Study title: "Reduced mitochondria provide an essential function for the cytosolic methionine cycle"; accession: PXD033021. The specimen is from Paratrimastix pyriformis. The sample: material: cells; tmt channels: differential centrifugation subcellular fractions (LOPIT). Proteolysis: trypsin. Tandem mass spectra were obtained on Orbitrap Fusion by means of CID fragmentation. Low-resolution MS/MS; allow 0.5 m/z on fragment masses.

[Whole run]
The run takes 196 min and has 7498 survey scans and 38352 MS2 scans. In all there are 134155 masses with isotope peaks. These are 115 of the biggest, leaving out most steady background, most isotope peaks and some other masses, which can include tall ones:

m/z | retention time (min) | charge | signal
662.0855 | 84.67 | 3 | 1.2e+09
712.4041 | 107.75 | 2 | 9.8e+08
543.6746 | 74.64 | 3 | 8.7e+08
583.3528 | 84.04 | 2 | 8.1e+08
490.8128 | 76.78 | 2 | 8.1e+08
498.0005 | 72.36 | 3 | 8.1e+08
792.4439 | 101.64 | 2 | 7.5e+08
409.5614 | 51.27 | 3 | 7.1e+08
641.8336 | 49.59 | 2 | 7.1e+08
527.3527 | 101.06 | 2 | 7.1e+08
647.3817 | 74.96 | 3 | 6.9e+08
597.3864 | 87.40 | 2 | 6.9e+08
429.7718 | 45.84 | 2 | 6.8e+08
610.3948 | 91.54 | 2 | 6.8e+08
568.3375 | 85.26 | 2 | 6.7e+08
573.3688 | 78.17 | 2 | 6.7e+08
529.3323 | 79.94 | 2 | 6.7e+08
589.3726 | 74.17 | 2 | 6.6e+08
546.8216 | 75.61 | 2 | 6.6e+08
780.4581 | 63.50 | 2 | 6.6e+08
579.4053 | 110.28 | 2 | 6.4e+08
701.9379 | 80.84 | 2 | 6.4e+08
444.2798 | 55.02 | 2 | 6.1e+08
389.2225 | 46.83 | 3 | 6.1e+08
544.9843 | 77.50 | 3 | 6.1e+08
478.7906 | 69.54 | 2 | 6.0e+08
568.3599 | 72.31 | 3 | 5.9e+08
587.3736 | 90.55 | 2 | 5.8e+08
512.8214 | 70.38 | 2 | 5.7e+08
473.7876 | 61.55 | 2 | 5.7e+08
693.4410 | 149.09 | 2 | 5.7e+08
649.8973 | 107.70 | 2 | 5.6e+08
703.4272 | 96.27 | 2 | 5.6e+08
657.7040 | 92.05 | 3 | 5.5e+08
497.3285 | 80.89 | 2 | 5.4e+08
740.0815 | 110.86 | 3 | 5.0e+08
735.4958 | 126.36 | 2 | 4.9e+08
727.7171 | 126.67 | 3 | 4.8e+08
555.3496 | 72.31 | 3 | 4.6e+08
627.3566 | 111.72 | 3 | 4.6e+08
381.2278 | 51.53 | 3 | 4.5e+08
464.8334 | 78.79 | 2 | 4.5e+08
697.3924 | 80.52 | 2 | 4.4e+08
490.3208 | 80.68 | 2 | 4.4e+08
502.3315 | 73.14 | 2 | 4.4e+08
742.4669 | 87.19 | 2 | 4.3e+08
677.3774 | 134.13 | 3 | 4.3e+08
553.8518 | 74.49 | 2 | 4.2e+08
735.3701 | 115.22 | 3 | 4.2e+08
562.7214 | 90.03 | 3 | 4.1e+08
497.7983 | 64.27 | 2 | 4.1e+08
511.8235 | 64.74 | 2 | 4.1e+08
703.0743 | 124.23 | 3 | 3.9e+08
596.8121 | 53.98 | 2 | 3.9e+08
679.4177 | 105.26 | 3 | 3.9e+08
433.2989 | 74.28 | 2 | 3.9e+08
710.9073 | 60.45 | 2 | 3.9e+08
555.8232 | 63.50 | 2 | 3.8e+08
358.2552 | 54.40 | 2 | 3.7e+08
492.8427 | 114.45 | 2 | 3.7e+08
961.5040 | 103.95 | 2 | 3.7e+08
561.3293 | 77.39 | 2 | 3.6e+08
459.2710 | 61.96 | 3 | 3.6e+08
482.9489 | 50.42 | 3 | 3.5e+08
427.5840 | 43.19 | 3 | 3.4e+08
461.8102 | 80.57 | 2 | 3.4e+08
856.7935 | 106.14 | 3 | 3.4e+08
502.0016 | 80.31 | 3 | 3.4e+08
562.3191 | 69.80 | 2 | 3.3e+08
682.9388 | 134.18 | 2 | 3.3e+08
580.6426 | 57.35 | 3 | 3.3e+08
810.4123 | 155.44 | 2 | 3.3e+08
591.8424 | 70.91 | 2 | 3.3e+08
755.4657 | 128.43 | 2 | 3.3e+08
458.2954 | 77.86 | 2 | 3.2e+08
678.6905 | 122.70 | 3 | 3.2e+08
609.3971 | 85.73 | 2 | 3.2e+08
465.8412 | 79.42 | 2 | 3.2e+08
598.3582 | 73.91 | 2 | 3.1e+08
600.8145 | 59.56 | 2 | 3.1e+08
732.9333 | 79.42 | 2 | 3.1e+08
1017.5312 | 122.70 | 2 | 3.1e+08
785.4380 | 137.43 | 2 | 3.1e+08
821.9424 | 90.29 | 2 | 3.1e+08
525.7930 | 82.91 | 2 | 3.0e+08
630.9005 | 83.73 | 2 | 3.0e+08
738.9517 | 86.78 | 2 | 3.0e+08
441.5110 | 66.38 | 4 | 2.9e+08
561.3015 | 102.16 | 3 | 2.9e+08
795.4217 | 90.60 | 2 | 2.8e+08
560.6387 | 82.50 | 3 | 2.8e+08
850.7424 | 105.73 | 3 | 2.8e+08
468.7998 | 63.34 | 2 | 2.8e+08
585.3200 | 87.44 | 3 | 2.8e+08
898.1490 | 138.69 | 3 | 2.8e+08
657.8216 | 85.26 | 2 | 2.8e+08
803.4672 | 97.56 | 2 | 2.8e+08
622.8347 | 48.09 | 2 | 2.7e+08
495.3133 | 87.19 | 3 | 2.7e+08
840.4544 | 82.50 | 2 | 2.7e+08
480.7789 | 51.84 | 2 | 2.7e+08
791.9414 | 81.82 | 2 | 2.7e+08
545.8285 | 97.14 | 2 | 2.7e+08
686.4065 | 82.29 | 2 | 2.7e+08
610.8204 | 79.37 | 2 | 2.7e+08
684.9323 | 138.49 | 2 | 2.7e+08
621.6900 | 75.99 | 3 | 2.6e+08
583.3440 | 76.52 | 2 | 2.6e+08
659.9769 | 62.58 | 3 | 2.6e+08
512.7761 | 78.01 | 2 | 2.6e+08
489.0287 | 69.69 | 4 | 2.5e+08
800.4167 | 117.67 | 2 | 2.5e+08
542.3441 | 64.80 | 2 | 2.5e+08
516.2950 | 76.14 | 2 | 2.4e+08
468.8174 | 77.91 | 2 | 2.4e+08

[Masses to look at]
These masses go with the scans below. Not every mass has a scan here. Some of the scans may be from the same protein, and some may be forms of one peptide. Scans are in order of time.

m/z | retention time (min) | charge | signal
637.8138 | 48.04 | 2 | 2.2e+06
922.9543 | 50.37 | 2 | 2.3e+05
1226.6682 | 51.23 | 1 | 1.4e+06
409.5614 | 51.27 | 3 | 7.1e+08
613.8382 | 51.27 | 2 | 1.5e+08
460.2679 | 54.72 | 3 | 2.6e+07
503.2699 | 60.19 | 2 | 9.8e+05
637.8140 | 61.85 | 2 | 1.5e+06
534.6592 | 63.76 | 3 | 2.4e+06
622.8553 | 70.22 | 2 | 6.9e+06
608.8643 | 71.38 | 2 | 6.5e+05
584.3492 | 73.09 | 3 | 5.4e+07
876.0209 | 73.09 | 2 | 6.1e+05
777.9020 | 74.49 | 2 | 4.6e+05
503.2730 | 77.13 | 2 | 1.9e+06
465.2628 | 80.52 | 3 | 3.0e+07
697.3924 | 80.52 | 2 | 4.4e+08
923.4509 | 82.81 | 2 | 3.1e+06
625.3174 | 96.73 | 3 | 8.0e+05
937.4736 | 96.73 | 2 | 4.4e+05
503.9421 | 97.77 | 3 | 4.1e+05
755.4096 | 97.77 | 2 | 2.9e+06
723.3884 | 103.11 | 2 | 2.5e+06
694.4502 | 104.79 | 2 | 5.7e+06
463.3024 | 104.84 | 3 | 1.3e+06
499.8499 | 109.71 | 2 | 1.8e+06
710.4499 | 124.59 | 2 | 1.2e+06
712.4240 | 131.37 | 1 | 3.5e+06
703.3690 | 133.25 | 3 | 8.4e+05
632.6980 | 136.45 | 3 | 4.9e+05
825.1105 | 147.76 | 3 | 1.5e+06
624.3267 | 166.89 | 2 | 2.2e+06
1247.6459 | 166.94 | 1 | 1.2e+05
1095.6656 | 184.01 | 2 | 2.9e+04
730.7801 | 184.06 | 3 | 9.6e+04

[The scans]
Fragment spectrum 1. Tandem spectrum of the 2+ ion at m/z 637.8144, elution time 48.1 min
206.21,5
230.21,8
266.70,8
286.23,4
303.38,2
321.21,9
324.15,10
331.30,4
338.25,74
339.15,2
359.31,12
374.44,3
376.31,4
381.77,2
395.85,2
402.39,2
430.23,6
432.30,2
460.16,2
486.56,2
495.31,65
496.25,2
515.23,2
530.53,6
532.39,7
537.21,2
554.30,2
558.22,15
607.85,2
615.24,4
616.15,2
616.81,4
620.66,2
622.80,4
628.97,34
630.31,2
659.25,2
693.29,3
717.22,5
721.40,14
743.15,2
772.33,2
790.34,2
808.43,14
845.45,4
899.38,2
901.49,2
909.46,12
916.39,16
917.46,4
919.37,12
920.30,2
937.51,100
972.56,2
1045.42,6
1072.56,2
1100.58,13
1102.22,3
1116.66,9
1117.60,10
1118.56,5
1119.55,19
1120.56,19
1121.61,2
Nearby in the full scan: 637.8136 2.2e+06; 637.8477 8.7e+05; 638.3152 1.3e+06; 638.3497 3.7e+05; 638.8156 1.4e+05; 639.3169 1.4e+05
Candidate: (+229.16)-EAQYSEYR
Conf.: 99%
Source protein: Nuclear export mediator factor NEMF (PAPYR_11165, A0ABQ8U9C9)
Peaks accounted for: 338.25 -> y2+ +YR; 554.30 -> y4+ +SE; 845.45 -> y6+ +QY; 916.39 -> y7+ +A; 430.23 -> b2+ +(+229.16)-EA; 558.22 -> b3+ +Q; 721.40 -> b4+ +Y; 808.43 -> b5+ +S; 937.51 -> b6+ +E; 1100.58 -> b7+ +Y; 321.21 -> y2-NH3+; 537.21 -> y4-NH3+; 899.38 -> y7-NH3+; 790.34 -> b5-H2O+; 919.37 -> b6-H2O+; 331.30 -> a1+; 402.39 -> a2+; 909.46 -> a6+; 359.31 -> b1+ or y5++; 628.97 -> precursor-H2O++; 917.46 -> y7+ isotope; 920.30 -> b6-H2O+ isotope

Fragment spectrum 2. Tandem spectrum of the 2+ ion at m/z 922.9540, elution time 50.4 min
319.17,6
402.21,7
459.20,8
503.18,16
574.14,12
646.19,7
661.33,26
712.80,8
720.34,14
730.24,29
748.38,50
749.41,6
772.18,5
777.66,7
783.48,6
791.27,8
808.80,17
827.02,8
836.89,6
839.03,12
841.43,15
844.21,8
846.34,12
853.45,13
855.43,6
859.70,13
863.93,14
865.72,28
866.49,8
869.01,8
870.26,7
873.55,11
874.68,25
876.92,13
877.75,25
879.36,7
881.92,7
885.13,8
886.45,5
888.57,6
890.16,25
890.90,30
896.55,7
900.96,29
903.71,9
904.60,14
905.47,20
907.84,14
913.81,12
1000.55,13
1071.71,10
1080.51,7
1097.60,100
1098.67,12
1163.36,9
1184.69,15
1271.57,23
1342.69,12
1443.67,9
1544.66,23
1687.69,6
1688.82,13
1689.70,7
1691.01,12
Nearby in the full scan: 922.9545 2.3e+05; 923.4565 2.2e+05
Candidate: (+229.16)-ATTASSPPPC(+57.02)PTESGR
Conf.: 99%
Source protein: Chaperone DnaJ-domain superfamily protein (PAPYR_4884, A0ABQ8UNL9)
Peaks accounted for: 319.17 -> y3+ +SGR; 646.19 -> y6+ +PTE; 1000.55 -> y9+ +PPC(+57.02); 1097.60 -> y10+ +P; 1184.69 -> y11+ +S; 1271.57 -> y12+ +S; 1342.69 -> y13+ +A; 1443.67 -> y14+ +T; 1544.66 -> y15+ +T; 402.21 -> b2+ +(+229.16)-AT; 503.18 -> b3+ +T; 574.14 -> b4+ +A; 661.33 -> b5+ +S; 748.38 -> b6+ +S; 886.45 -> y8-NH3+; 1080.51 -> y10-NH3+; 730.24 -> b6-H2O+; 720.34 -> a6+; 913.81 -> precursor-H2O++; 749.41 -> b6+ isotope; 1098.67 -> y10+ isotope

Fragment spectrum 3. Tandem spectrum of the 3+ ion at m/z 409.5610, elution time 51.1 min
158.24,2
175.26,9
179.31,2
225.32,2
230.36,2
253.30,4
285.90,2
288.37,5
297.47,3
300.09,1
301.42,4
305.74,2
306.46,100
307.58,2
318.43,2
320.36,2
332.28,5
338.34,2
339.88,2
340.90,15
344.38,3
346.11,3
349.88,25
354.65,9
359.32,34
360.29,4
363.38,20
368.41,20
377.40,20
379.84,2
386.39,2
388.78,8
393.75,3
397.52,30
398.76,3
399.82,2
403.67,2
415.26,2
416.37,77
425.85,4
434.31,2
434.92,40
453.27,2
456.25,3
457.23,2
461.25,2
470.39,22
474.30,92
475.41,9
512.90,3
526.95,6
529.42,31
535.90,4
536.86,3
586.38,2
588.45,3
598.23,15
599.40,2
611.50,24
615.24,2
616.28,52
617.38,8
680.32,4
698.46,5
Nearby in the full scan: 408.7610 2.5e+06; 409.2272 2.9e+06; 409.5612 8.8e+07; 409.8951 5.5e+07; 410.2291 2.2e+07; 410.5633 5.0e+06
Candidate: (+229.16)-ADLSHDAIR
Conf.: 99%
Source protein: Ribosomal protein L28 (PAPYR_7201, A0ABQ8UG46)
Peaks accounted for: 175.26 -> y1+ +R; 288.37 -> y2+ +I; 359.32 -> y3+ +A; 474.30 -> y4+ +D; 611.50 -> y5+ +H; 306.46 -> y5++; 698.46 -> y6+ +S; 349.88 -> y6++; 301.42 -> b1+ +(+229.16)-A; 416.37 -> b2+ +D; 529.42 -> b3+ +L; 616.28 -> b4+ +S; 377.40 -> b5++ +H; 434.92 -> b6++ +D; 470.39 -> b7++ +A; 526.95 -> b8++ +I; 340.90 -> y6-H2O++; 397.52 -> y7-H2O++; 368.41 -> b5-H2O++; 360.29 -> y3+ isotope; 475.41 -> y4+ isotope; 617.38 -> b4+ isotope

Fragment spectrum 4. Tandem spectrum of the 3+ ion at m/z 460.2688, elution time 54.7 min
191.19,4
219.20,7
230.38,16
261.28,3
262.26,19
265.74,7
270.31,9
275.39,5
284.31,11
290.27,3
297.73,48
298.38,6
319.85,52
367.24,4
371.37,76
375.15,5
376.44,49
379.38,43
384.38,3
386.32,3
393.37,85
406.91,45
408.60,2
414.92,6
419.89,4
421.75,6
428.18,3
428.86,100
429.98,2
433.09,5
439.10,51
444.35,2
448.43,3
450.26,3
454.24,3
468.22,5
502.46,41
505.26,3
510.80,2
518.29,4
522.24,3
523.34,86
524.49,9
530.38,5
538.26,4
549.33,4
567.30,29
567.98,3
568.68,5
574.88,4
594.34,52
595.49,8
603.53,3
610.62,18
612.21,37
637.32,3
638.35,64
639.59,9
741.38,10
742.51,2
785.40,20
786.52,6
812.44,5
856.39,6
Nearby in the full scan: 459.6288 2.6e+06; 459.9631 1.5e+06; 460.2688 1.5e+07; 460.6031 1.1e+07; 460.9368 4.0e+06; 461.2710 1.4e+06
Candidate: (+229.16)-HTVAFAM(+15.99)K(+229.16)
Conf.: 99%
Source protein: Ribosomal protein L28 (PAPYR_7201, A0ABQ8UG46)
Peaks accounted for: 376.44 -> y1+ +K(+229.16); 523.34 -> y2+ +M(+15.99); 262.26 -> y2++; 594.34 -> y3+ +A; 297.73 -> y3++; 741.38 -> y4+ +F; 371.37 -> y4++; 812.44 -> y5+ +A; 406.91 -> y5++; 367.24 -> b1+ +(+229.16)-H; 468.22 -> b2+ +T; 567.30 -> b3+ +V; 284.31 -> b3++; 638.35 -> b4+ +A; 319.85 -> b4++; 785.40 -> b5+ +F; 393.37 -> b5++; 856.39 -> b6+ +A; 428.86 -> b6++; 502.46 -> b7++ +M(+15.99); 505.26 -> y2-H2O+; 450.26 -> b2-H2O+; 549.33 -> b3-H2O+; 524.49 -> y2+ isotope; 595.49 -> y3+ isotope; 742.51 -> y4+ isotope; 786.52 -> b5+ isotope

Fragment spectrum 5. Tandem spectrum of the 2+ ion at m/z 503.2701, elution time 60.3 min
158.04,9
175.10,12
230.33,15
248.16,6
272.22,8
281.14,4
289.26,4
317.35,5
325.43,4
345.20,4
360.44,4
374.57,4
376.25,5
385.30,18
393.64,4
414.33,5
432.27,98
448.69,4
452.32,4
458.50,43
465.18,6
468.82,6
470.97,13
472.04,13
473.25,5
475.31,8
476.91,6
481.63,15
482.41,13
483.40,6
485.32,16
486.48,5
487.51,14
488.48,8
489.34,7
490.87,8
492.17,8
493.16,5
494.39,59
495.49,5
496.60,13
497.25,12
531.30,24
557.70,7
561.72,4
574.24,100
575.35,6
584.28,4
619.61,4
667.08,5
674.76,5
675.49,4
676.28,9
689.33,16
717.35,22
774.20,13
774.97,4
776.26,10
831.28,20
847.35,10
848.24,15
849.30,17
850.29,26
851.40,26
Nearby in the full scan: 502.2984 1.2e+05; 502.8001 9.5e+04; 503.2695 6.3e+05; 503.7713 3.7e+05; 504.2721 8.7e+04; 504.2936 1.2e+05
Candidate: (+229.16)-SDVWGGR
Conf.: 95%
Source protein: DDB1- and CUL4-associated factor 13 (PAPYR_241, A0ABQ8V1Q6)
Peaks accounted for: 175.10 -> y1+ +R; 475.31 -> y4+ +WGG; 574.24 -> y5+ +V; 689.33 -> y6+ +D; 345.20 -> y6++; 432.27 -> b2+ +(+229.16)-SD; 531.30 -> b3+ +V; 717.35 -> b4+ +W; 831.28 -> b6+ +GG; 158.04 -> y1-NH3+; 414.33 -> b2-H2O+; 494.39 -> precursor-H2O++; 575.35 -> y5+ isotope

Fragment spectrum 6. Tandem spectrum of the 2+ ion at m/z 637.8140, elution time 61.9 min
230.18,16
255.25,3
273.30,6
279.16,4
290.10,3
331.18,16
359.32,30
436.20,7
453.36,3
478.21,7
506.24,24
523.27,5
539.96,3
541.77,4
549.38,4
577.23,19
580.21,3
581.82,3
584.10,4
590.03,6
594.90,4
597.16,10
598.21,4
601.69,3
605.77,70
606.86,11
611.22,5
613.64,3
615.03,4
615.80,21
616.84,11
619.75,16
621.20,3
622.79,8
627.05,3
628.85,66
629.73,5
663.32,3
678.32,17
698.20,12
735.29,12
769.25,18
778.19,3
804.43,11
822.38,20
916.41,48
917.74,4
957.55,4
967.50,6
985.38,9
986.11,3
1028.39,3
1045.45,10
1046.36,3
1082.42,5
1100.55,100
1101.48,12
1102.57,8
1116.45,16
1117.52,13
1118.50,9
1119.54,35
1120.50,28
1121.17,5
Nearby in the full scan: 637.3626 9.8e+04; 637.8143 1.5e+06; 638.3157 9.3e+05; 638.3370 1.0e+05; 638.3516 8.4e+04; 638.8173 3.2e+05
Candidate: (+229.16)-EFATGSYDR
Conf.: 99%
Source protein: DDB1- and CUL4-associated factor 13 (PAPYR_241, A0ABQ8V1Q6)
Peaks accounted for: 290.10 -> y2+ +DR; 453.36 -> y3+ +Y; 597.16 -> y5+ +GS; 698.20 -> y6+ +T; 769.25 -> y7+ +A; 916.41 -> y8+ +F; 359.32 -> b1+ +(+229.16)-E; 506.24 -> b2+ +F; 577.23 -> b3+ +A; 678.32 -> b4+ +T; 735.29 -> b5+ +G; 822.38 -> b6+ +S; 985.38 -> b7+ +Y; 1100.55 -> b8+ +D; 436.20 -> y3-NH3+; 523.27 -> y4-NH3+; 580.21 -> y5-NH3+; 804.43 -> b6-H2O+; 967.50 -> b7-H2O+; 1082.42 -> b8-H2O+; 331.18 -> a1+; 478.21 -> a2+; 549.38 -> a3+; 957.55 -> a7+; 628.85 -> precursor-H2O++; 598.21 -> y5+ isotope; 1101.48 -> b8+ isotope

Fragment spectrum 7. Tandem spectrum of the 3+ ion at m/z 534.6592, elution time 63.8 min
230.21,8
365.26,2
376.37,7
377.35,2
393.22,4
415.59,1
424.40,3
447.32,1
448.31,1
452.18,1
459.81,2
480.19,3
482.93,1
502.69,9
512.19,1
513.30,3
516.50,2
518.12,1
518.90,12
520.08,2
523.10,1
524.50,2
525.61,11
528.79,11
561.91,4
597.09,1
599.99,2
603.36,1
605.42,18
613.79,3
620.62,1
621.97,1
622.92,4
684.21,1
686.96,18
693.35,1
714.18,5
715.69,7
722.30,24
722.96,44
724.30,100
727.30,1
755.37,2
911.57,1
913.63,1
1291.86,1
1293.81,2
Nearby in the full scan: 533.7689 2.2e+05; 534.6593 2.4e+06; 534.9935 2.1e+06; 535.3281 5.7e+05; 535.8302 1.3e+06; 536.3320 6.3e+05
Candidate: (+229.16)-YSGFANK(+229.16)K(+229.16)
Conf.: 99%
Source protein: Ribosomal protein L28 (PAPYR_7201, A0ABQ8UG46)
Peaks accounted for: 376.37 -> y1+ +K(+229.16); 424.40 -> y3++ +NK(+229.16); 459.81 -> y4++ +A; 561.91 -> y6++ +GF; 393.22 -> b1+ +(+229.16)-Y; 480.19 -> b2+ +S; 755.37 -> b5+ +GFA; 613.79 -> b7++ +NK(+229.16); 715.69 -> y2-H2O+; 365.26 -> a1+; 528.79 -> precursor-H2O+++; 377.35 -> y1+ isotope

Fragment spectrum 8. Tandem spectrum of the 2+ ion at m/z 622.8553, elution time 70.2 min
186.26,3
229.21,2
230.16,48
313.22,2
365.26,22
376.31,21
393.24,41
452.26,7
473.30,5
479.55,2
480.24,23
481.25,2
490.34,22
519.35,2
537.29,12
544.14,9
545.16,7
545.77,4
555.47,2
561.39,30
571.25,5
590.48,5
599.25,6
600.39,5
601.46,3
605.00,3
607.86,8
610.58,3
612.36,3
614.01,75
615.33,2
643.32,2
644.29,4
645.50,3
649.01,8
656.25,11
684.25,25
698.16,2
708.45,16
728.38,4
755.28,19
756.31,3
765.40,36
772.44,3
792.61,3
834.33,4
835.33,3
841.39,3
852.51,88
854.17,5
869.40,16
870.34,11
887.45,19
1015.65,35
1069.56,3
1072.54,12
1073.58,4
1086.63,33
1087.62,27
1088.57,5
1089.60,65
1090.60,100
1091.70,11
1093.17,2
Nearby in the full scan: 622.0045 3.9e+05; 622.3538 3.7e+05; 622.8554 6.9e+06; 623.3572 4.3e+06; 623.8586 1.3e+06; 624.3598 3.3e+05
Against scan 7, this peptide measures about 357.26 Da lighter. Recurring here: that scan's b1+, b2+, b5+ and y1+.
Candidate: (+229.16)-YSGFANK(+229.16)
Conf.: 99%
Source protein: Ribosomal protein L28 (PAPYR_7201, A0ABQ8UG46)
Peaks accounted for: 376.31 -> y1+ +K(+229.16); 490.34 -> y2+ +N; 561.39 -> y3+ +A; 708.45 -> y4+ +F; 765.40 -> y5+ +G; 852.51 -> y6+ +S; 393.24 -> b1+ +(+229.16)-Y; 480.24 -> b2+ +S; 537.29 -> b3+ +G; 684.25 -> b4+ +F; 755.28 -> b5+ +A; 869.40 -> b6+ +N; 473.30 -> y2-NH3+; 519.35 -> b3-H2O+; 365.26 -> a1+; 452.26 -> a2+; 614.01 -> precursor-H2O++; 481.25 -> b2+ isotope; 756.31 -> b5+ isotope; 870.34 -> b6+ isotope

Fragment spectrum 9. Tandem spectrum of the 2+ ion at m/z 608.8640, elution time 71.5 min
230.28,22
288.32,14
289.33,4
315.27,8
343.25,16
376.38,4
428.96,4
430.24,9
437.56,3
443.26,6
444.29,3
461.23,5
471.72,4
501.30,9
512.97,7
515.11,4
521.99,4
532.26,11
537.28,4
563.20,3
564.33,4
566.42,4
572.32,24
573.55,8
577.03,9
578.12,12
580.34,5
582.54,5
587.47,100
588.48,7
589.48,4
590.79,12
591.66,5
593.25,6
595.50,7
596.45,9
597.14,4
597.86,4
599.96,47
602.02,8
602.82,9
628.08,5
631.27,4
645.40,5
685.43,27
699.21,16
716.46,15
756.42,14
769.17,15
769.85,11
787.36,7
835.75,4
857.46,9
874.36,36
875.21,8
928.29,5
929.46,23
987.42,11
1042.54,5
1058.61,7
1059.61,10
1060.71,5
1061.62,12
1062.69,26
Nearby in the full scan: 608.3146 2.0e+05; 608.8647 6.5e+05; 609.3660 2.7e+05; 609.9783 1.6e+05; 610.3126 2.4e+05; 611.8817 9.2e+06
Candidate: (+229.16)-LSAAIATQGR
Conf.: 99%
Source protein: DDB1- and CUL4-associated factor 13 (PAPYR_241, A0ABQ8V1Q6)
Peaks accounted for: 461.23 -> y4+; 532.26 -> y5+ +A; 645.40 -> y6+ +I; 716.46 -> y7+ +A; 787.36 -> y8+ +A; 874.36 -> y9+ +S; 343.25 -> b1+ +(+229.16)-L; 430.24 -> b2+ +S; 501.30 -> b3+ +A; 572.32 -> b4+ +A; 685.43 -> b5+ +I; 756.42 -> b6+ +A; 857.46 -> b7+ +T; 1042.54 -> b9+ +QG; 443.26 -> y4-H2O+; 315.27 -> a1+; 599.96 -> precursor-H2O++; 875.21 -> y9+ isotope

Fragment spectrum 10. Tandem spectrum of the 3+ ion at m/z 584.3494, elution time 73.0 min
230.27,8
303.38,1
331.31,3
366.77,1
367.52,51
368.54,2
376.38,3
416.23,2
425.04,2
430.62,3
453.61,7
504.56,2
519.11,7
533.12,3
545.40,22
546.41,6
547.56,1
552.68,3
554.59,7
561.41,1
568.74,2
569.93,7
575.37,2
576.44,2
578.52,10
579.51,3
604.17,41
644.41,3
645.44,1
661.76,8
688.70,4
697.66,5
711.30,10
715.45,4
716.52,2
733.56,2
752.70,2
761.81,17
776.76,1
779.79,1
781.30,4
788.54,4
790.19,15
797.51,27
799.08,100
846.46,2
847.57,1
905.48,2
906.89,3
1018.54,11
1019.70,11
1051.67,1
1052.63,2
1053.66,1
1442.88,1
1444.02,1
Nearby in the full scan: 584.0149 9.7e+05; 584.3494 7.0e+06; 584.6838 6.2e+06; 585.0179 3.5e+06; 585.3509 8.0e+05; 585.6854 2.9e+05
Candidate: (+229.16)-TVDVAMGDK(+229.16)K(+229.16)
Conf.: 99%
Source protein: Ribosomal protein L28 (PAPYR_7201, A0ABQ8UG46)
Peaks accounted for: 376.38 -> y1+ +K(+229.16); 733.56 -> y2+ +K(+229.16); 367.52 -> y2++; 425.04 -> y3++ +D; 519.11 -> y5++ +MG; 554.59 -> y6++ +A; 604.17 -> y7++ +V; 661.76 -> y8++ +D; 711.30 -> y9++ +V; 331.31 -> b1+ +(+229.16)-T; 644.41 -> b4+ +VDV; 715.45 -> b5+ +A; 846.46 -> b6+ +M; 1018.54 -> b8+ +GD; 688.70 -> b9++ +K(+229.16); 1019.70 -> y5-NH3+; 545.40 -> b3+ or y6-H2O++; 578.52 -> precursor-H2O+++; 645.44 -> b4+ isotope; 716.52 -> b5+ isotope

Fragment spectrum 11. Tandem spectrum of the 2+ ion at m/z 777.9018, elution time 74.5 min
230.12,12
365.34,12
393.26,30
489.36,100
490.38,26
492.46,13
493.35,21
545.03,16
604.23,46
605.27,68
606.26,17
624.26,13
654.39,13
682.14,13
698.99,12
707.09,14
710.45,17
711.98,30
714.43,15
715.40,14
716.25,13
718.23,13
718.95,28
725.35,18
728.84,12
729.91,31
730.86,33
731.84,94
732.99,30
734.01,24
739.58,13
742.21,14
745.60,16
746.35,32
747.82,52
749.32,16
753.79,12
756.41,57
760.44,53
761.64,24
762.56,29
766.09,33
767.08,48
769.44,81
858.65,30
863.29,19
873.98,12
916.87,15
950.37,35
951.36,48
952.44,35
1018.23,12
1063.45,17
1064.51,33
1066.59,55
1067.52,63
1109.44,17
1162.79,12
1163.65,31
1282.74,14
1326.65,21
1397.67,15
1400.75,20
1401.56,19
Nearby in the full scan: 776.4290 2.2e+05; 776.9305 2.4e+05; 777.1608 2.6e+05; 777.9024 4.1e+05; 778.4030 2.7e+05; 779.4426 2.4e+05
Candidate: (+229.16)-YVLSGSDDTNVR
Conf.: 99%
Source protein: DDB1- and CUL4-associated factor 13 (PAPYR_241, A0ABQ8V1Q6)
Peaks accounted for: 489.36 -> y4+; 604.23 -> y5+ +D; 863.29 -> y8+ +GSD; 950.37 -> y9+ +S; 1063.45 -> y10+ +L; 393.26 -> b1+ +(+229.16)-Y; 492.46 -> b2+ +V; 605.27 -> b3+ +L; 749.32 -> b5+ +SG; 951.36 -> b7+ +SD; 1066.59 -> b8+ +D; 365.34 -> a1+; 490.38 -> y4+ isotope; 606.26 -> b3+ isotope; 952.44 -> b7+ isotope

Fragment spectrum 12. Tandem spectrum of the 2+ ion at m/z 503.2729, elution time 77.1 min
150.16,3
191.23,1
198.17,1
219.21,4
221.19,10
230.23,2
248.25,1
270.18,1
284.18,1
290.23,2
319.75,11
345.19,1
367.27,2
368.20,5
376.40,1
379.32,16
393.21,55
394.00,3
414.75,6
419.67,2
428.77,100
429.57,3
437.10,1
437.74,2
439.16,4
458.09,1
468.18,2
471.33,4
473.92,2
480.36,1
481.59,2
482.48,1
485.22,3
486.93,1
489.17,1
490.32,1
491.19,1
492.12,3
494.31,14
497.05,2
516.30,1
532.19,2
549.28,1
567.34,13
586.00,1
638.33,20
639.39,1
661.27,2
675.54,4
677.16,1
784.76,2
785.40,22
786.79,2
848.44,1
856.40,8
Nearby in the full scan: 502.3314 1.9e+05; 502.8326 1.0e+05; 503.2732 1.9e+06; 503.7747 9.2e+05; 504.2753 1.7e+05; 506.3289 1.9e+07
Compared with scan 4, the neutral mass is about 373.25 Da lighter. The peaks in common include that scan's b3+, b4+, b4++, b5+, b5++, b6+ and b6++. Shifted by that mass: that scan's y2+ to 150.16 (y1+ here), y3+ to 221.19 (y2+ here), y4+ to 368.20 (y3+ here), y5+ to 439.16 (y4+ here).
Candidate: (+229.16)-HTVAFAM
Conf.: 99%
Source protein: Ribosomal protein L28 (PAPYR_7201, A0ABQ8UG46)
Peaks accounted for: 150.16 -> y1+ +M; 221.19 -> y2+ +A; 368.20 -> y3+ +F; 439.16 -> y4+ +A; 567.34 -> b3+ +(+229.16)-HTV; 638.33 -> b4+ +A; 319.75 -> b4++; 785.40 -> b5+ +F; 393.21 -> b5++; 856.40 -> b6+ +A; 428.77 -> b6++; 494.31 -> precursor-H2O++; 639.39 -> b4+ isotope

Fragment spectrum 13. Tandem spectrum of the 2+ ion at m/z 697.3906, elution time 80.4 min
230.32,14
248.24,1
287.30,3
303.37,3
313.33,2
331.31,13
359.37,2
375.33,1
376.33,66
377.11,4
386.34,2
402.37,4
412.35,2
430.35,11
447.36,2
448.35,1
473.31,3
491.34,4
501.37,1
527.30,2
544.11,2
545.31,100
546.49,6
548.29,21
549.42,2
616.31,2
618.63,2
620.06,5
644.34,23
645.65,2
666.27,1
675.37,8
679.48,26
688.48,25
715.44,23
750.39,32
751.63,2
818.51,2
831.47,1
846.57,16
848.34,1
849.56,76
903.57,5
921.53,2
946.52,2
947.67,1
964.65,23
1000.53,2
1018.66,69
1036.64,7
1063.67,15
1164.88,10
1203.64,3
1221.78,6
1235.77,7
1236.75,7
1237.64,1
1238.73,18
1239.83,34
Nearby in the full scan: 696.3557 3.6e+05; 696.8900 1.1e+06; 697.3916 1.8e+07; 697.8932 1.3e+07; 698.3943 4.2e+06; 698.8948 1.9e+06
Compared with scan 10, this peptide measures about 357.26 Da lighter. The peaks in common include scan 10's b1+, b4+, b5+, b6+, b8+ and y1+.
Candidate: (+229.16)-TVDVAMGDK(+229.16)
Conf.: 99%
Source protein: Ribosomal protein L28 (PAPYR_7201, A0ABQ8UG46)
Peaks accounted for: 376.33 -> y1+ +K(+229.16); 491.34 -> y2+ +D; 548.29 -> y3+ +G; 679.48 -> y4+ +M; 750.39 -> y5+ +A; 849.56 -> y6+ +V; 964.65 -> y7+ +D; 1063.67 -> y8+ +V; 331.31 -> b1+ +(+229.16)-T; 430.35 -> b2+ +V; 545.31 -> b3+ +D; 644.34 -> b4+ +V; 715.44 -> b5+ +A; 846.57 -> b6+ +M; 903.57 -> b7+ +G; 1018.66 -> b8+ +D; 473.31 -> y2-H2O+; 412.35 -> b2-H2O+; 1000.53 -> b8-H2O+; 303.37 -> a1+; 402.37 -> a2+; 688.48 -> precursor-H2O++; 546.49 -> b3+ isotope; 549.42 -> y3+ isotope

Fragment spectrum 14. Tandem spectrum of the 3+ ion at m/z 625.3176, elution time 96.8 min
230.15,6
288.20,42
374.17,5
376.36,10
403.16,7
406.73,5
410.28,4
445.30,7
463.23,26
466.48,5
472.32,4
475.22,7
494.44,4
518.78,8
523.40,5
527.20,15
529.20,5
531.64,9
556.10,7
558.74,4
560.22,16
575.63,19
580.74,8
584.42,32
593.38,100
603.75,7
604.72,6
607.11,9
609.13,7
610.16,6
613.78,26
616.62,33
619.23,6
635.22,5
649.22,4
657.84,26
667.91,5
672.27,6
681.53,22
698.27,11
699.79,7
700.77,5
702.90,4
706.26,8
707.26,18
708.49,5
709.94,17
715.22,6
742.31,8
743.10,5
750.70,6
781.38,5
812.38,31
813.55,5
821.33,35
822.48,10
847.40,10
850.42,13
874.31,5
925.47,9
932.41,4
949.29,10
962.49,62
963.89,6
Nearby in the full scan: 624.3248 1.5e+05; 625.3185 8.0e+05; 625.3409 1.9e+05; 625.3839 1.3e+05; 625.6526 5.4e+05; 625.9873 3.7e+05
Candidate: (+229.16)-YYAANLQNFDAQAR
Conf.: 99%
Source protein: Uncharacterized protein (PAPYR_1159, A0ABQ8UW77)
Peaks accounted for: 374.17 -> y3+ +QAR; 445.30 -> y4+ +A; 560.22 -> y5+ +D; 707.26 -> y6+ +F; 821.33 -> y7+ +N; 949.29 -> y8+ +Q; 475.22 -> y8++; 531.64 -> y9++ +L; 698.27 -> b4+; 812.38 -> b5+ +N; 925.47 -> b6+ +L; 463.23 -> b6++; 527.20 -> b7++ +Q; 584.42 -> b8++ +N; 657.84 -> b9++ +F; 850.42 -> b13++; 932.41 -> y8-NH3+; 813.55 -> b5+ isotope; 822.48 -> y7+ isotope

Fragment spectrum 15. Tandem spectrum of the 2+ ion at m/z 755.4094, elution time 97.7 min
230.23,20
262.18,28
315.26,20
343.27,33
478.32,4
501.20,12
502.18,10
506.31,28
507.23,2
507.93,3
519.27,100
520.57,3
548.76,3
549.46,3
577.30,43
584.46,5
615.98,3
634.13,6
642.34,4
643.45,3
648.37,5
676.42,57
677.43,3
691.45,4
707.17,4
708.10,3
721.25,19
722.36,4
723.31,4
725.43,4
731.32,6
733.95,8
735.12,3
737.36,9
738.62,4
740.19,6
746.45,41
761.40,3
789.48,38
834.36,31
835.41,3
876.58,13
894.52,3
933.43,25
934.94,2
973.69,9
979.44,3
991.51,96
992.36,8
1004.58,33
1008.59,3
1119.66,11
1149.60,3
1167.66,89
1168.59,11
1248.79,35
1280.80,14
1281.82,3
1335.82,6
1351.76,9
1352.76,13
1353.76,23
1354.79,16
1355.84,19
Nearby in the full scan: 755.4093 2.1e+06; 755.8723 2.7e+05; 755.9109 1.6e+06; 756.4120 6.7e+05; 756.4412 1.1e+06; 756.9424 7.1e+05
Candidate: (+229.16)-IYAVLSDQESR
Conf.: 99%
Source protein: Chaperone DnaJ-domain superfamily protein (PAPYR_4884, A0ABQ8UNL9)
Peaks accounted for: 262.18 -> y2+ +SR; 519.27 -> y4+ +QE; 634.13 -> y5+ +D; 721.25 -> y6+ +S; 834.36 -> y7+ +L; 933.43 -> y8+ +V; 1004.58 -> y9+ +A; 1167.66 -> y10+ +Y; 584.46 -> y10++; 343.27 -> b1+ +(+229.16)-I; 506.31 -> b2+ +Y; 577.30 -> b3+ +A; 676.42 -> b4+ +V; 789.48 -> b5+ +L; 876.58 -> b6+ +S; 991.51 -> b7+ +D; 1119.66 -> b8+ +Q; 1248.79 -> b9+ +E; 1335.82 -> b10+ +S; 501.20 -> y4-H2O+; 1149.60 -> y10-H2O+; 973.69 -> b7-H2O+; 315.26 -> a1+; 478.32 -> a2+; 549.46 -> a3+; 648.37 -> a4+; 746.45 -> precursor-H2O++; 507.23 -> b2+ isotope; 677.43 -> b4+ isotope; 722.36 -> y6+ isotope; 835.41 -> y7+ isotope; 992.36 -> b7+ isotope; 1168.59 -> y10+ isotope

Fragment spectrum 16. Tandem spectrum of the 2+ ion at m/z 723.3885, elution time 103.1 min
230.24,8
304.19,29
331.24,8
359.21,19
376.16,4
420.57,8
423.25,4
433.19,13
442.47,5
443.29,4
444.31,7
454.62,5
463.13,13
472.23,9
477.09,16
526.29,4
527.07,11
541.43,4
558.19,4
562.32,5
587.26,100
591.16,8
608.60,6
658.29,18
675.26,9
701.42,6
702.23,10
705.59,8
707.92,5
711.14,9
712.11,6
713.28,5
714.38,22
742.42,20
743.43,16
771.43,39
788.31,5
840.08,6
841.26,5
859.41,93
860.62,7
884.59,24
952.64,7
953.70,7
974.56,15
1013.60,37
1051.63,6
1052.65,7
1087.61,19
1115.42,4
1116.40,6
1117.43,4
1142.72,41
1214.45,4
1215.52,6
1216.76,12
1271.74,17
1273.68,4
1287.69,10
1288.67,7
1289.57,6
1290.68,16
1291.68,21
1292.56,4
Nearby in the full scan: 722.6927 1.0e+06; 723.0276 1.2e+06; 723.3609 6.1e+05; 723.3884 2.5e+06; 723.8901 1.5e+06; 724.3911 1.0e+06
Candidate: (+229.16)-EIDAILEEER
Conf.: 99%
Source protein: Nuclear export mediator factor NEMF (PAPYR_11165, A0ABQ8U9C9)
Peaks accounted for: 304.19 -> y2+ +ER; 433.19 -> y3+ +E; 562.32 -> y4+ +E; 675.26 -> y5+ +L; 788.31 -> y6+ +I; 859.41 -> y7+ +A; 974.56 -> y8+ +D; 1087.61 -> y9+ +I; 359.21 -> b1+ +(+229.16)-E; 472.23 -> b2+ +I; 587.26 -> b3+ +D; 771.43 -> b5+ +AI; 884.59 -> b6+ +L; 1013.60 -> b7+ +E; 1142.72 -> b8+ +E; 1271.74 -> b9+ +E; 331.24 -> a1+; 444.31 -> a2+; 658.29 -> b4+ or y5-NH3+; 714.38 -> precursor-H2O++

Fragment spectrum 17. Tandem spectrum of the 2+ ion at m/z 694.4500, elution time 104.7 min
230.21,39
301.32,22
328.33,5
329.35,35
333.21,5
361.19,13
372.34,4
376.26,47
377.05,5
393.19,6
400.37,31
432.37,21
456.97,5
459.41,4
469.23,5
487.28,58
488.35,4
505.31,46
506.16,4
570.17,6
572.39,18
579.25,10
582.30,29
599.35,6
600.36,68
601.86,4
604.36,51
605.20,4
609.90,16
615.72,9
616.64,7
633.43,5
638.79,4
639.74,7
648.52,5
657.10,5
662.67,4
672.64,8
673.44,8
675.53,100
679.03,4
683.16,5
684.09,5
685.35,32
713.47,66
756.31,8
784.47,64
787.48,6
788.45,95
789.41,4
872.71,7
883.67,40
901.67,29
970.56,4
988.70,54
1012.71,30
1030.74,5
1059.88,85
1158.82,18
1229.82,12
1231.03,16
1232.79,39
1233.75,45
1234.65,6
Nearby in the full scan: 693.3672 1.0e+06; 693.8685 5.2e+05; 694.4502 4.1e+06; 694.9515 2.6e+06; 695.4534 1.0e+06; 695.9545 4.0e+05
Candidate: (+229.16)-VASIIAVEK(+229.16)
Conf.: 99%
Source protein: DDB1- and CUL4-associated factor 13 (PAPYR_241, A0ABQ8V1Q6)
Peaks accounted for: 376.26 -> y1+ +K(+229.16); 505.31 -> y2+ +E; 604.36 -> y3+ +V; 675.53 -> y4+ +A; 788.45 -> y5+ +I; 901.67 -> y6+ +I; 988.70 -> y7+ +S; 1059.88 -> y8+ +A; 329.35 -> b1+ +(+229.16)-V; 400.37 -> b2+ +A; 487.28 -> b3+ +S; 600.36 -> b4+ +I; 713.47 -> b5+ +I; 784.47 -> b6+ +A; 883.67 -> b7+ +V; 1012.71 -> b8+ +E; 970.56 -> y7-H2O+; 469.23 -> b3-H2O+; 582.30 -> b4-H2O+; 301.32 -> a1+; 372.34 -> a2+; 459.41 -> a3+; 572.39 -> a4+; 685.35 -> precursor-H2O++; 506.16 -> y2+ isotope; 605.20 -> y3+ isotope; 789.41 -> y5+ isotope

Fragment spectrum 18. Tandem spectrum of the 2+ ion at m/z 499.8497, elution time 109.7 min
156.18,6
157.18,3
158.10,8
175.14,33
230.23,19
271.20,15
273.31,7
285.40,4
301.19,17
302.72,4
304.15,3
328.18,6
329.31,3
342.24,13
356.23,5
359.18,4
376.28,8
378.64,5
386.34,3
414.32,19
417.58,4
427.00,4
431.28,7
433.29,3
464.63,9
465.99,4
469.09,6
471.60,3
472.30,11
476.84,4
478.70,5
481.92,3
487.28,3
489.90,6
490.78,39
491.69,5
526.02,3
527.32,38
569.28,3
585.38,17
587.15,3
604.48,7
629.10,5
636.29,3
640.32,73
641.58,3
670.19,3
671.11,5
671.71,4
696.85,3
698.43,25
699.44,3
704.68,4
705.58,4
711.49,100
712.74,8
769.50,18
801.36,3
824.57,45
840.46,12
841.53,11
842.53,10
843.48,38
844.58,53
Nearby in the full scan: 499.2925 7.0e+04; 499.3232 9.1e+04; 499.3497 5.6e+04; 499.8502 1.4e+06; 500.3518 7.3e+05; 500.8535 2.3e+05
Candidate: (+229.16)-ALLLIAR
Conf.: 70%
Close rivals: (+229.16)-ALLLAIR (prob. 25%)
Two adjacent residues could be the other way round.
Source protein: Uncharacterized protein (PAPYR_8113, A0ABQ8UFJ2), if the peptide is right
Peaks accounted for (top candidate): 175.14 -> y1+ +R; 359.18 -> y3+ +IA; 472.30 -> y4+ +L; 585.38 -> y5+ +L; 698.43 -> y6+ +L; 301.19 -> b1+ +(+229.16)-A; 414.32 -> b2+ +L; 527.32 -> b3+ +L; 640.32 -> b4+ +L; 824.57 -> b6+ +IA; 158.10 -> y1-NH3+; 342.24 -> y3-NH3+; 386.34 -> a2+; 490.78 -> precursor-H2O++; 699.44 -> y6+ isotope

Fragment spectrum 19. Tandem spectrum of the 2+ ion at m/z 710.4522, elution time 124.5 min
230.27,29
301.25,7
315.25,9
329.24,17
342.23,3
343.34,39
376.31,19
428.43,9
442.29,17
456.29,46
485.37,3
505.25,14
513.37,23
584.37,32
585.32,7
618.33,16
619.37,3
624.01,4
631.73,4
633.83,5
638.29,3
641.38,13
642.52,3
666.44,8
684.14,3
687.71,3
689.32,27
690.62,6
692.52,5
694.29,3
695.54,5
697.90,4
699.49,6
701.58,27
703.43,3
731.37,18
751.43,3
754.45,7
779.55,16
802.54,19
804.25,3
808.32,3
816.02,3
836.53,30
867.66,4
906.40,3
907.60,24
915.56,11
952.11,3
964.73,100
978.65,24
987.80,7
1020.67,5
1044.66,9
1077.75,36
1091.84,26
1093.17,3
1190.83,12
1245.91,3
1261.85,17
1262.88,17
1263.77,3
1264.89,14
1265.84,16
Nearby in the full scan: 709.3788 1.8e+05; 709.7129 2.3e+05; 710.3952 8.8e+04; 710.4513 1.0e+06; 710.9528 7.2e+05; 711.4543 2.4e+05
Candidate: (+229.16)-VLAAFAIEK(+229.16)
Conf.: 99%
Source protein: Uncharacterized protein (PAPYR_2376, A0ABQ8UX25)
Peaks accounted for: 376.31 -> y1+ +K(+229.16); 505.25 -> y2+ +E; 618.33 -> y3+ +I; 689.32 -> y4+ +A; 836.53 -> y5+ +F; 907.60 -> y6+ +A; 978.65 -> y7+ +A; 1091.84 -> y8+ +L; 329.24 -> b1+ +(+229.16)-V; 442.29 -> b2+ +L; 513.37 -> b3+ +A; 584.37 -> b4+ +A; 731.37 -> b5+ +F; 802.54 -> b6+ +A; 915.56 -> b7+ +I; 1044.66 -> b8+ +E; 301.25 -> a1+; 485.37 -> a3+; 703.43 -> a5+; 701.58 -> precursor-H2O++; 585.32 -> b4+ isotope; 619.37 -> y3+ isotope

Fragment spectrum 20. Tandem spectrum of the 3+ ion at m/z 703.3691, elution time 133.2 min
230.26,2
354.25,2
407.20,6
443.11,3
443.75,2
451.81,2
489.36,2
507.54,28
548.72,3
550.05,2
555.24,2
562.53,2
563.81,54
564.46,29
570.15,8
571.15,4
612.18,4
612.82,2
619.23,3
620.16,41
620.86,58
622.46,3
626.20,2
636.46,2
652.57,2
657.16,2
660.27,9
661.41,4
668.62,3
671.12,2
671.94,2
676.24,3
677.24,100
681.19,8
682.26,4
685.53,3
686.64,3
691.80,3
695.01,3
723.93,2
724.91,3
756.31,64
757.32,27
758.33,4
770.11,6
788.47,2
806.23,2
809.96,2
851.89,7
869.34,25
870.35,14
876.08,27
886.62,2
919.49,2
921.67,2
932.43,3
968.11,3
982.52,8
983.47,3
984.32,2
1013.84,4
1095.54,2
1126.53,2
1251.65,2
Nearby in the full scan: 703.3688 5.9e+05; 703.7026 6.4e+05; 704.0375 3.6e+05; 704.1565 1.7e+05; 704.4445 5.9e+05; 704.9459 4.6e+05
Candidate: no confident match

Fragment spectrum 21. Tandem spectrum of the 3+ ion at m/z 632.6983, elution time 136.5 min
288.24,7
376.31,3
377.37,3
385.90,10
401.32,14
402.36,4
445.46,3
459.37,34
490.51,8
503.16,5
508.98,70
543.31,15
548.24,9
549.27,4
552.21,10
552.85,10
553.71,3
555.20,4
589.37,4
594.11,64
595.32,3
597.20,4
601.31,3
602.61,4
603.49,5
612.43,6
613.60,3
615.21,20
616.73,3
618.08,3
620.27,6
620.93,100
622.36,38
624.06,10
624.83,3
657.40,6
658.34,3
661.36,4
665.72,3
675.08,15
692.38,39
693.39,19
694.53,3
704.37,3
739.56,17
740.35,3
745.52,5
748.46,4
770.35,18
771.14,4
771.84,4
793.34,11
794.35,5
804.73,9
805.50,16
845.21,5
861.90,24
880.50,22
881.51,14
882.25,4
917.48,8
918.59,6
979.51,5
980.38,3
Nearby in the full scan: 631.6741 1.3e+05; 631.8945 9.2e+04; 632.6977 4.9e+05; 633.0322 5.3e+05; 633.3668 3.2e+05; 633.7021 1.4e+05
Candidate: (+229.16)-TAPTGLFVSTGSFIIR
Conf.: 99%
Source protein: Nuclear export mediator factor NEMF (PAPYR_11165, A0ABQ8U9C9)
Peaks accounted for: 288.24 -> y2+ +IR; 401.32 -> y3+ +I; 548.24 -> y4+ +F; 692.38 -> y6+ +GS; 793.34 -> y7+ +T; 880.50 -> y8+ +S; 979.51 -> y9+ +V; 620.27 -> y11++ +LF; 657.40 -> b5+; 770.35 -> b6+ +L; 385.90 -> b6++; 917.48 -> b7+ +F; 459.37 -> b7++; 508.98 -> b8++ +V; 552.21 -> b9++ +S; 675.08 -> b12++ +TGS; 804.73 -> b14++ +FI; 861.90 -> b15++ +I; 543.31 -> b9-H2O++; 594.11 -> b10-H2O++; 622.36 -> b11-H2O++; 739.56 -> b13-H2O++ or y14-NH3++; 549.27 -> y4+ isotope; 658.34 -> b5+ isotope; 693.39 -> y6+ isotope; 794.35 -> y7+ isotope; 881.51 -> y8+ isotope; 918.59 -> b7+ isotope; 980.38 -> y9+ isotope

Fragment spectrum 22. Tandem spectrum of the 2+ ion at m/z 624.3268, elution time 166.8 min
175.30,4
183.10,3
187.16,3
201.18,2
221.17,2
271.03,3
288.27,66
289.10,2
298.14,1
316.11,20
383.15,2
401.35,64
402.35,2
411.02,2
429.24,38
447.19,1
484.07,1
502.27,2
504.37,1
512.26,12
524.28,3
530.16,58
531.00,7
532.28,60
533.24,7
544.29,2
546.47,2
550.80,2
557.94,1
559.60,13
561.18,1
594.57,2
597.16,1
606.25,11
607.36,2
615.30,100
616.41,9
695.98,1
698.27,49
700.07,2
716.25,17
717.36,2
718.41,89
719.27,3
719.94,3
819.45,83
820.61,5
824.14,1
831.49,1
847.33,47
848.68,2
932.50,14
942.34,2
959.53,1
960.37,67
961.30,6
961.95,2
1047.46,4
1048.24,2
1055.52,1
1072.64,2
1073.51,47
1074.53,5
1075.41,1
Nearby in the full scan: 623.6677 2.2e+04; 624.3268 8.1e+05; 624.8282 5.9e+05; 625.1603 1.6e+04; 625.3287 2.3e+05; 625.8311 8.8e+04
Candidate: (+42.01)-SADLTWMILR
Conf.: 99%
Source protein: Ribosomal protein L28 (PAPYR_7201, A0ABQ8UG46)
Peaks accounted for: 288.27 -> y2+ +LR; 401.35 -> y3+ +I; 532.28 -> y4+ +M; 718.41 -> y5+ +W; 819.45 -> y6+ +T; 932.50 -> y7+ +L; 1047.46 -> y8+ +D; 524.28 -> y8++; 559.60 -> y9++ +A; 316.11 -> b3+ +(+42.01)-SAD; 429.24 -> b4+ +L; 530.16 -> b5+ +T; 716.25 -> b6+ +W; 847.33 -> b7+ +M; 960.37 -> b8+ +I; 1073.51 -> b9+ +L; 183.10 -> b2-H2O+; 411.02 -> b4-H2O+; 512.26 -> b5-H2O+; 698.27 -> b6-H2O+; 942.34 -> b8-H2O+; 502.27 -> a5+; 615.30 -> precursor-H2O++; 402.35 -> y3+ isotope; 531.00 -> b5+ isotope; 533.24 -> y4+ isotope; 717.36 -> b6+ isotope; 719.27 -> y5+ isotope; 820.61 -> y6+ isotope; 961.30 -> b8+ isotope; 1074.53 -> b9+ isotope

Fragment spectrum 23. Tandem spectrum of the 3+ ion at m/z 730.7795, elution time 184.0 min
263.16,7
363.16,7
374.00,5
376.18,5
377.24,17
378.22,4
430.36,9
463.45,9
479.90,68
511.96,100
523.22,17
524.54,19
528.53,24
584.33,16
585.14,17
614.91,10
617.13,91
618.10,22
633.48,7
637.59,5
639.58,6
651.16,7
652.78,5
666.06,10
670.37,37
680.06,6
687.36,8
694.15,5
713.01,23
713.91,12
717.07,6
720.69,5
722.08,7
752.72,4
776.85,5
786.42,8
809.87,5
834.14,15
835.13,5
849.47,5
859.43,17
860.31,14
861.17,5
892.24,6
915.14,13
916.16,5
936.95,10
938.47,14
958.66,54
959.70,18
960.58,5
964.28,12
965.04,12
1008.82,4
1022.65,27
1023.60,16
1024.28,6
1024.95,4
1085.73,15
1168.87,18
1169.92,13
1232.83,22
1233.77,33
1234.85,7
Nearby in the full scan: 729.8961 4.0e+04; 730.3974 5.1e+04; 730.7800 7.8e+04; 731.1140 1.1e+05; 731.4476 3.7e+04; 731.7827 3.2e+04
Candidate: (+229.16)-LQLFQVPLPPQVEALLR
Conf.: 90%
Source protein: Uncharacterized protein (PAPYR_2376, A0ABQ8UX25)
Peaks accounted for: 463.45 -> y8++; 1022.65 -> y9+ +P; 511.96 -> y9++; 1232.83 -> y11+ +PL; 617.13 -> y11++; 859.43 -> b5+; 430.36 -> b5++; 958.66 -> b6+ +V; 479.90 -> b6++; 528.53 -> b7++ +P; 1168.87 -> b8+ +L; 585.14 -> b8++; 633.48 -> b9++ +P; 1008.82 -> b16++; 584.33 -> b3+ or y5-NH3+; 959.70 -> b6+ isotope; 1023.60 -> y9+ isotope; 1169.92 -> b8+ isotope

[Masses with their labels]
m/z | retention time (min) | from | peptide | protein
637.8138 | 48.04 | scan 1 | (+229.16)-EAQYSEYR | Nuclear export mediator factor NEMF (A0ABQ8U9C9)
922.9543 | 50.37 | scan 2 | (+229.16)-ATTASSPPPC(+57.02)PTESGR | Chaperone DnaJ-domain superfamily protein (A0ABQ8UNL9)
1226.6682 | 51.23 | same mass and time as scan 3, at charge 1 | (+229.16)-ADLSHDAIR | Ribosomal protein L28 (A0ABQ8UG46)
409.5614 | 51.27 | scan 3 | (+229.16)-ADLSHDAIR | Ribosomal protein L28 (A0ABQ8UG46)
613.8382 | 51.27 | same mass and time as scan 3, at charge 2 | (+229.16)-ADLSHDAIR | Ribosomal protein L28 (A0ABQ8UG46)
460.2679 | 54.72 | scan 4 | (+229.16)-HTVAFAM(+15.99)K(+229.16) | Ribosomal protein L28 (A0ABQ8UG46)
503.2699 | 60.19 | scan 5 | (+229.16)-SDVWGGR | DDB1- and CUL4-associated factor 13 (A0ABQ8V1Q6)
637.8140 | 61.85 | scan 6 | (+229.16)-EFATGSYDR | DDB1- and CUL4-associated factor 13 (A0ABQ8V1Q6)
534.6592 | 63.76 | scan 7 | (+229.16)-YSGFANK(+229.16)K(+229.16) | Ribosomal protein L28 (A0ABQ8UG46)
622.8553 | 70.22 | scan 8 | (+229.16)-YSGFANK(+229.16) | Ribosomal protein L28 (A0ABQ8UG46)
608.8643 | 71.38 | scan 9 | (+229.16)-LSAAIATQGR | DDB1- and CUL4-associated factor 13 (A0ABQ8V1Q6)
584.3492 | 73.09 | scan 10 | (+229.16)-TVDVAMGDK(+229.16)K(+229.16) | Ribosomal protein L28 (A0ABQ8UG46)
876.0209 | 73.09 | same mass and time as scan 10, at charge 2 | (+229.16)-TVDVAMGDK(+229.16)K(+229.16) | Ribosomal protein L28 (A0ABQ8UG46)
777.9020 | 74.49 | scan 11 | (+229.16)-YVLSGSDDTNVR | DDB1- and CUL4-associated factor 13 (A0ABQ8V1Q6)
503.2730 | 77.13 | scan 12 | (+229.16)-HTVAFAM | Ribosomal protein L28 (A0ABQ8UG46)
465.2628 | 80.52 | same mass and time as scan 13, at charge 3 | (+229.16)-TVDVAMGDK(+229.16) | Ribosomal protein L28 (A0ABQ8UG46)
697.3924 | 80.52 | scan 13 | (+229.16)-TVDVAMGDK(+229.16) | Ribosomal protein L28 (A0ABQ8UG46)
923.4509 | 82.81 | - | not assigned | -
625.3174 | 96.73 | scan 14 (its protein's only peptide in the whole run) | (+229.16)-YYAANLQNFDAQAR | Uncharacterized protein (A0ABQ8UW77) (rests on one peptide)
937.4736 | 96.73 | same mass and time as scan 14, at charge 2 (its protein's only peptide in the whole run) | (+229.16)-YYAANLQNFDAQAR | Uncharacterized protein (A0ABQ8UW77) (rests on one peptide)
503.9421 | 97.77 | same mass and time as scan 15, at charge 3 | (+229.16)-IYAVLSDQESR | Chaperone DnaJ-domain superfamily protein (A0ABQ8UNL9)
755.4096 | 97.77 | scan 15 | (+229.16)-IYAVLSDQESR | Chaperone DnaJ-domain superfamily protein (A0ABQ8UNL9)
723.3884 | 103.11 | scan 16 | (+229.16)-EIDAILEEER | Nuclear export mediator factor NEMF (A0ABQ8U9C9)
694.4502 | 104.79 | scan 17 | (+229.16)-VASIIAVEK(+229.16) | DDB1- and CUL4-associated factor 13 (A0ABQ8V1Q6)
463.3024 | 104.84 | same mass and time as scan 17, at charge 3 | (+229.16)-VASIIAVEK(+229.16) | DDB1- and CUL4-associated factor 13 (A0ABQ8V1Q6)
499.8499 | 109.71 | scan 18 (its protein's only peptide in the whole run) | (+229.16)-ALLLIAR (uncertain) | Uncharacterized protein (A0ABQ8UFJ2), if the peptide is right (rests on one peptide)
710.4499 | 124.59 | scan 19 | (+229.16)-VLAAFAIEK(+229.16) | Uncharacterized protein (A0ABQ8UX25)
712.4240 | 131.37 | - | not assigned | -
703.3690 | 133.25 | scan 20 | not assigned | -
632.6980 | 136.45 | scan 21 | (+229.16)-TAPTGLFVSTGSFIIR | Nuclear export mediator factor NEMF (A0ABQ8U9C9)
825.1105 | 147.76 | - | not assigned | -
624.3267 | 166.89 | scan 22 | (+42.01)-SADLTWMILR | Ribosomal protein L28 (A0ABQ8UG46)
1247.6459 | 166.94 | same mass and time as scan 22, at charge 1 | (+42.01)-SADLTWMILR | Ribosomal protein L28 (A0ABQ8UG46)
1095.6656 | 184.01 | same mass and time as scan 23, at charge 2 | (+229.16)-LQLFQVPLPPQVEALLR | Uncharacterized protein (A0ABQ8UX25)
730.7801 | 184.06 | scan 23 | (+229.16)-LQLFQVPLPPQVEALLR | Uncharacterized protein (A0ABQ8UX25)

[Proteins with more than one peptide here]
- Scans 1, 16 and 21: 3 peptides of Nuclear export mediator factor NEMF (PAPYR_11165, A0ABQ8U9C9). These scans cover residues 444-451, 738-753 and 1072-1081 of its 1218 residues.
- Scans 2 and 15: 2 peptides of Chaperone DnaJ-domain superfamily protein (PAPYR_4884, A0ABQ8UNL9). These scans cover residues 51-61 and 301-316 of its 350 residues.
- Scans 3, 4, 7, 8, 10, 12, 13 and 22: 8 peptides of Ribosomal protein L28 (PAPYR_7201, A0ABQ8UG46). These scans cover residues 2-11, 40-57, 59-66 and 105-113 of its 130 residues.
- Scans 5, 6, 9, 11 and 17: 5 peptides of DDB1- and CUL4-associated factor 13 (PAPYR_241, A0ABQ8V1Q6). These scans cover residues 130-136, 162-171, 446-454, 489-500 and 587-595 of its 595 residues.
- Scans 19 and 23: 2 peptides of Uncharacterized protein (PAPYR_2376, A0ABQ8UX25). These scans cover residues 293-309 and 2542-2550 of its 2554 residues.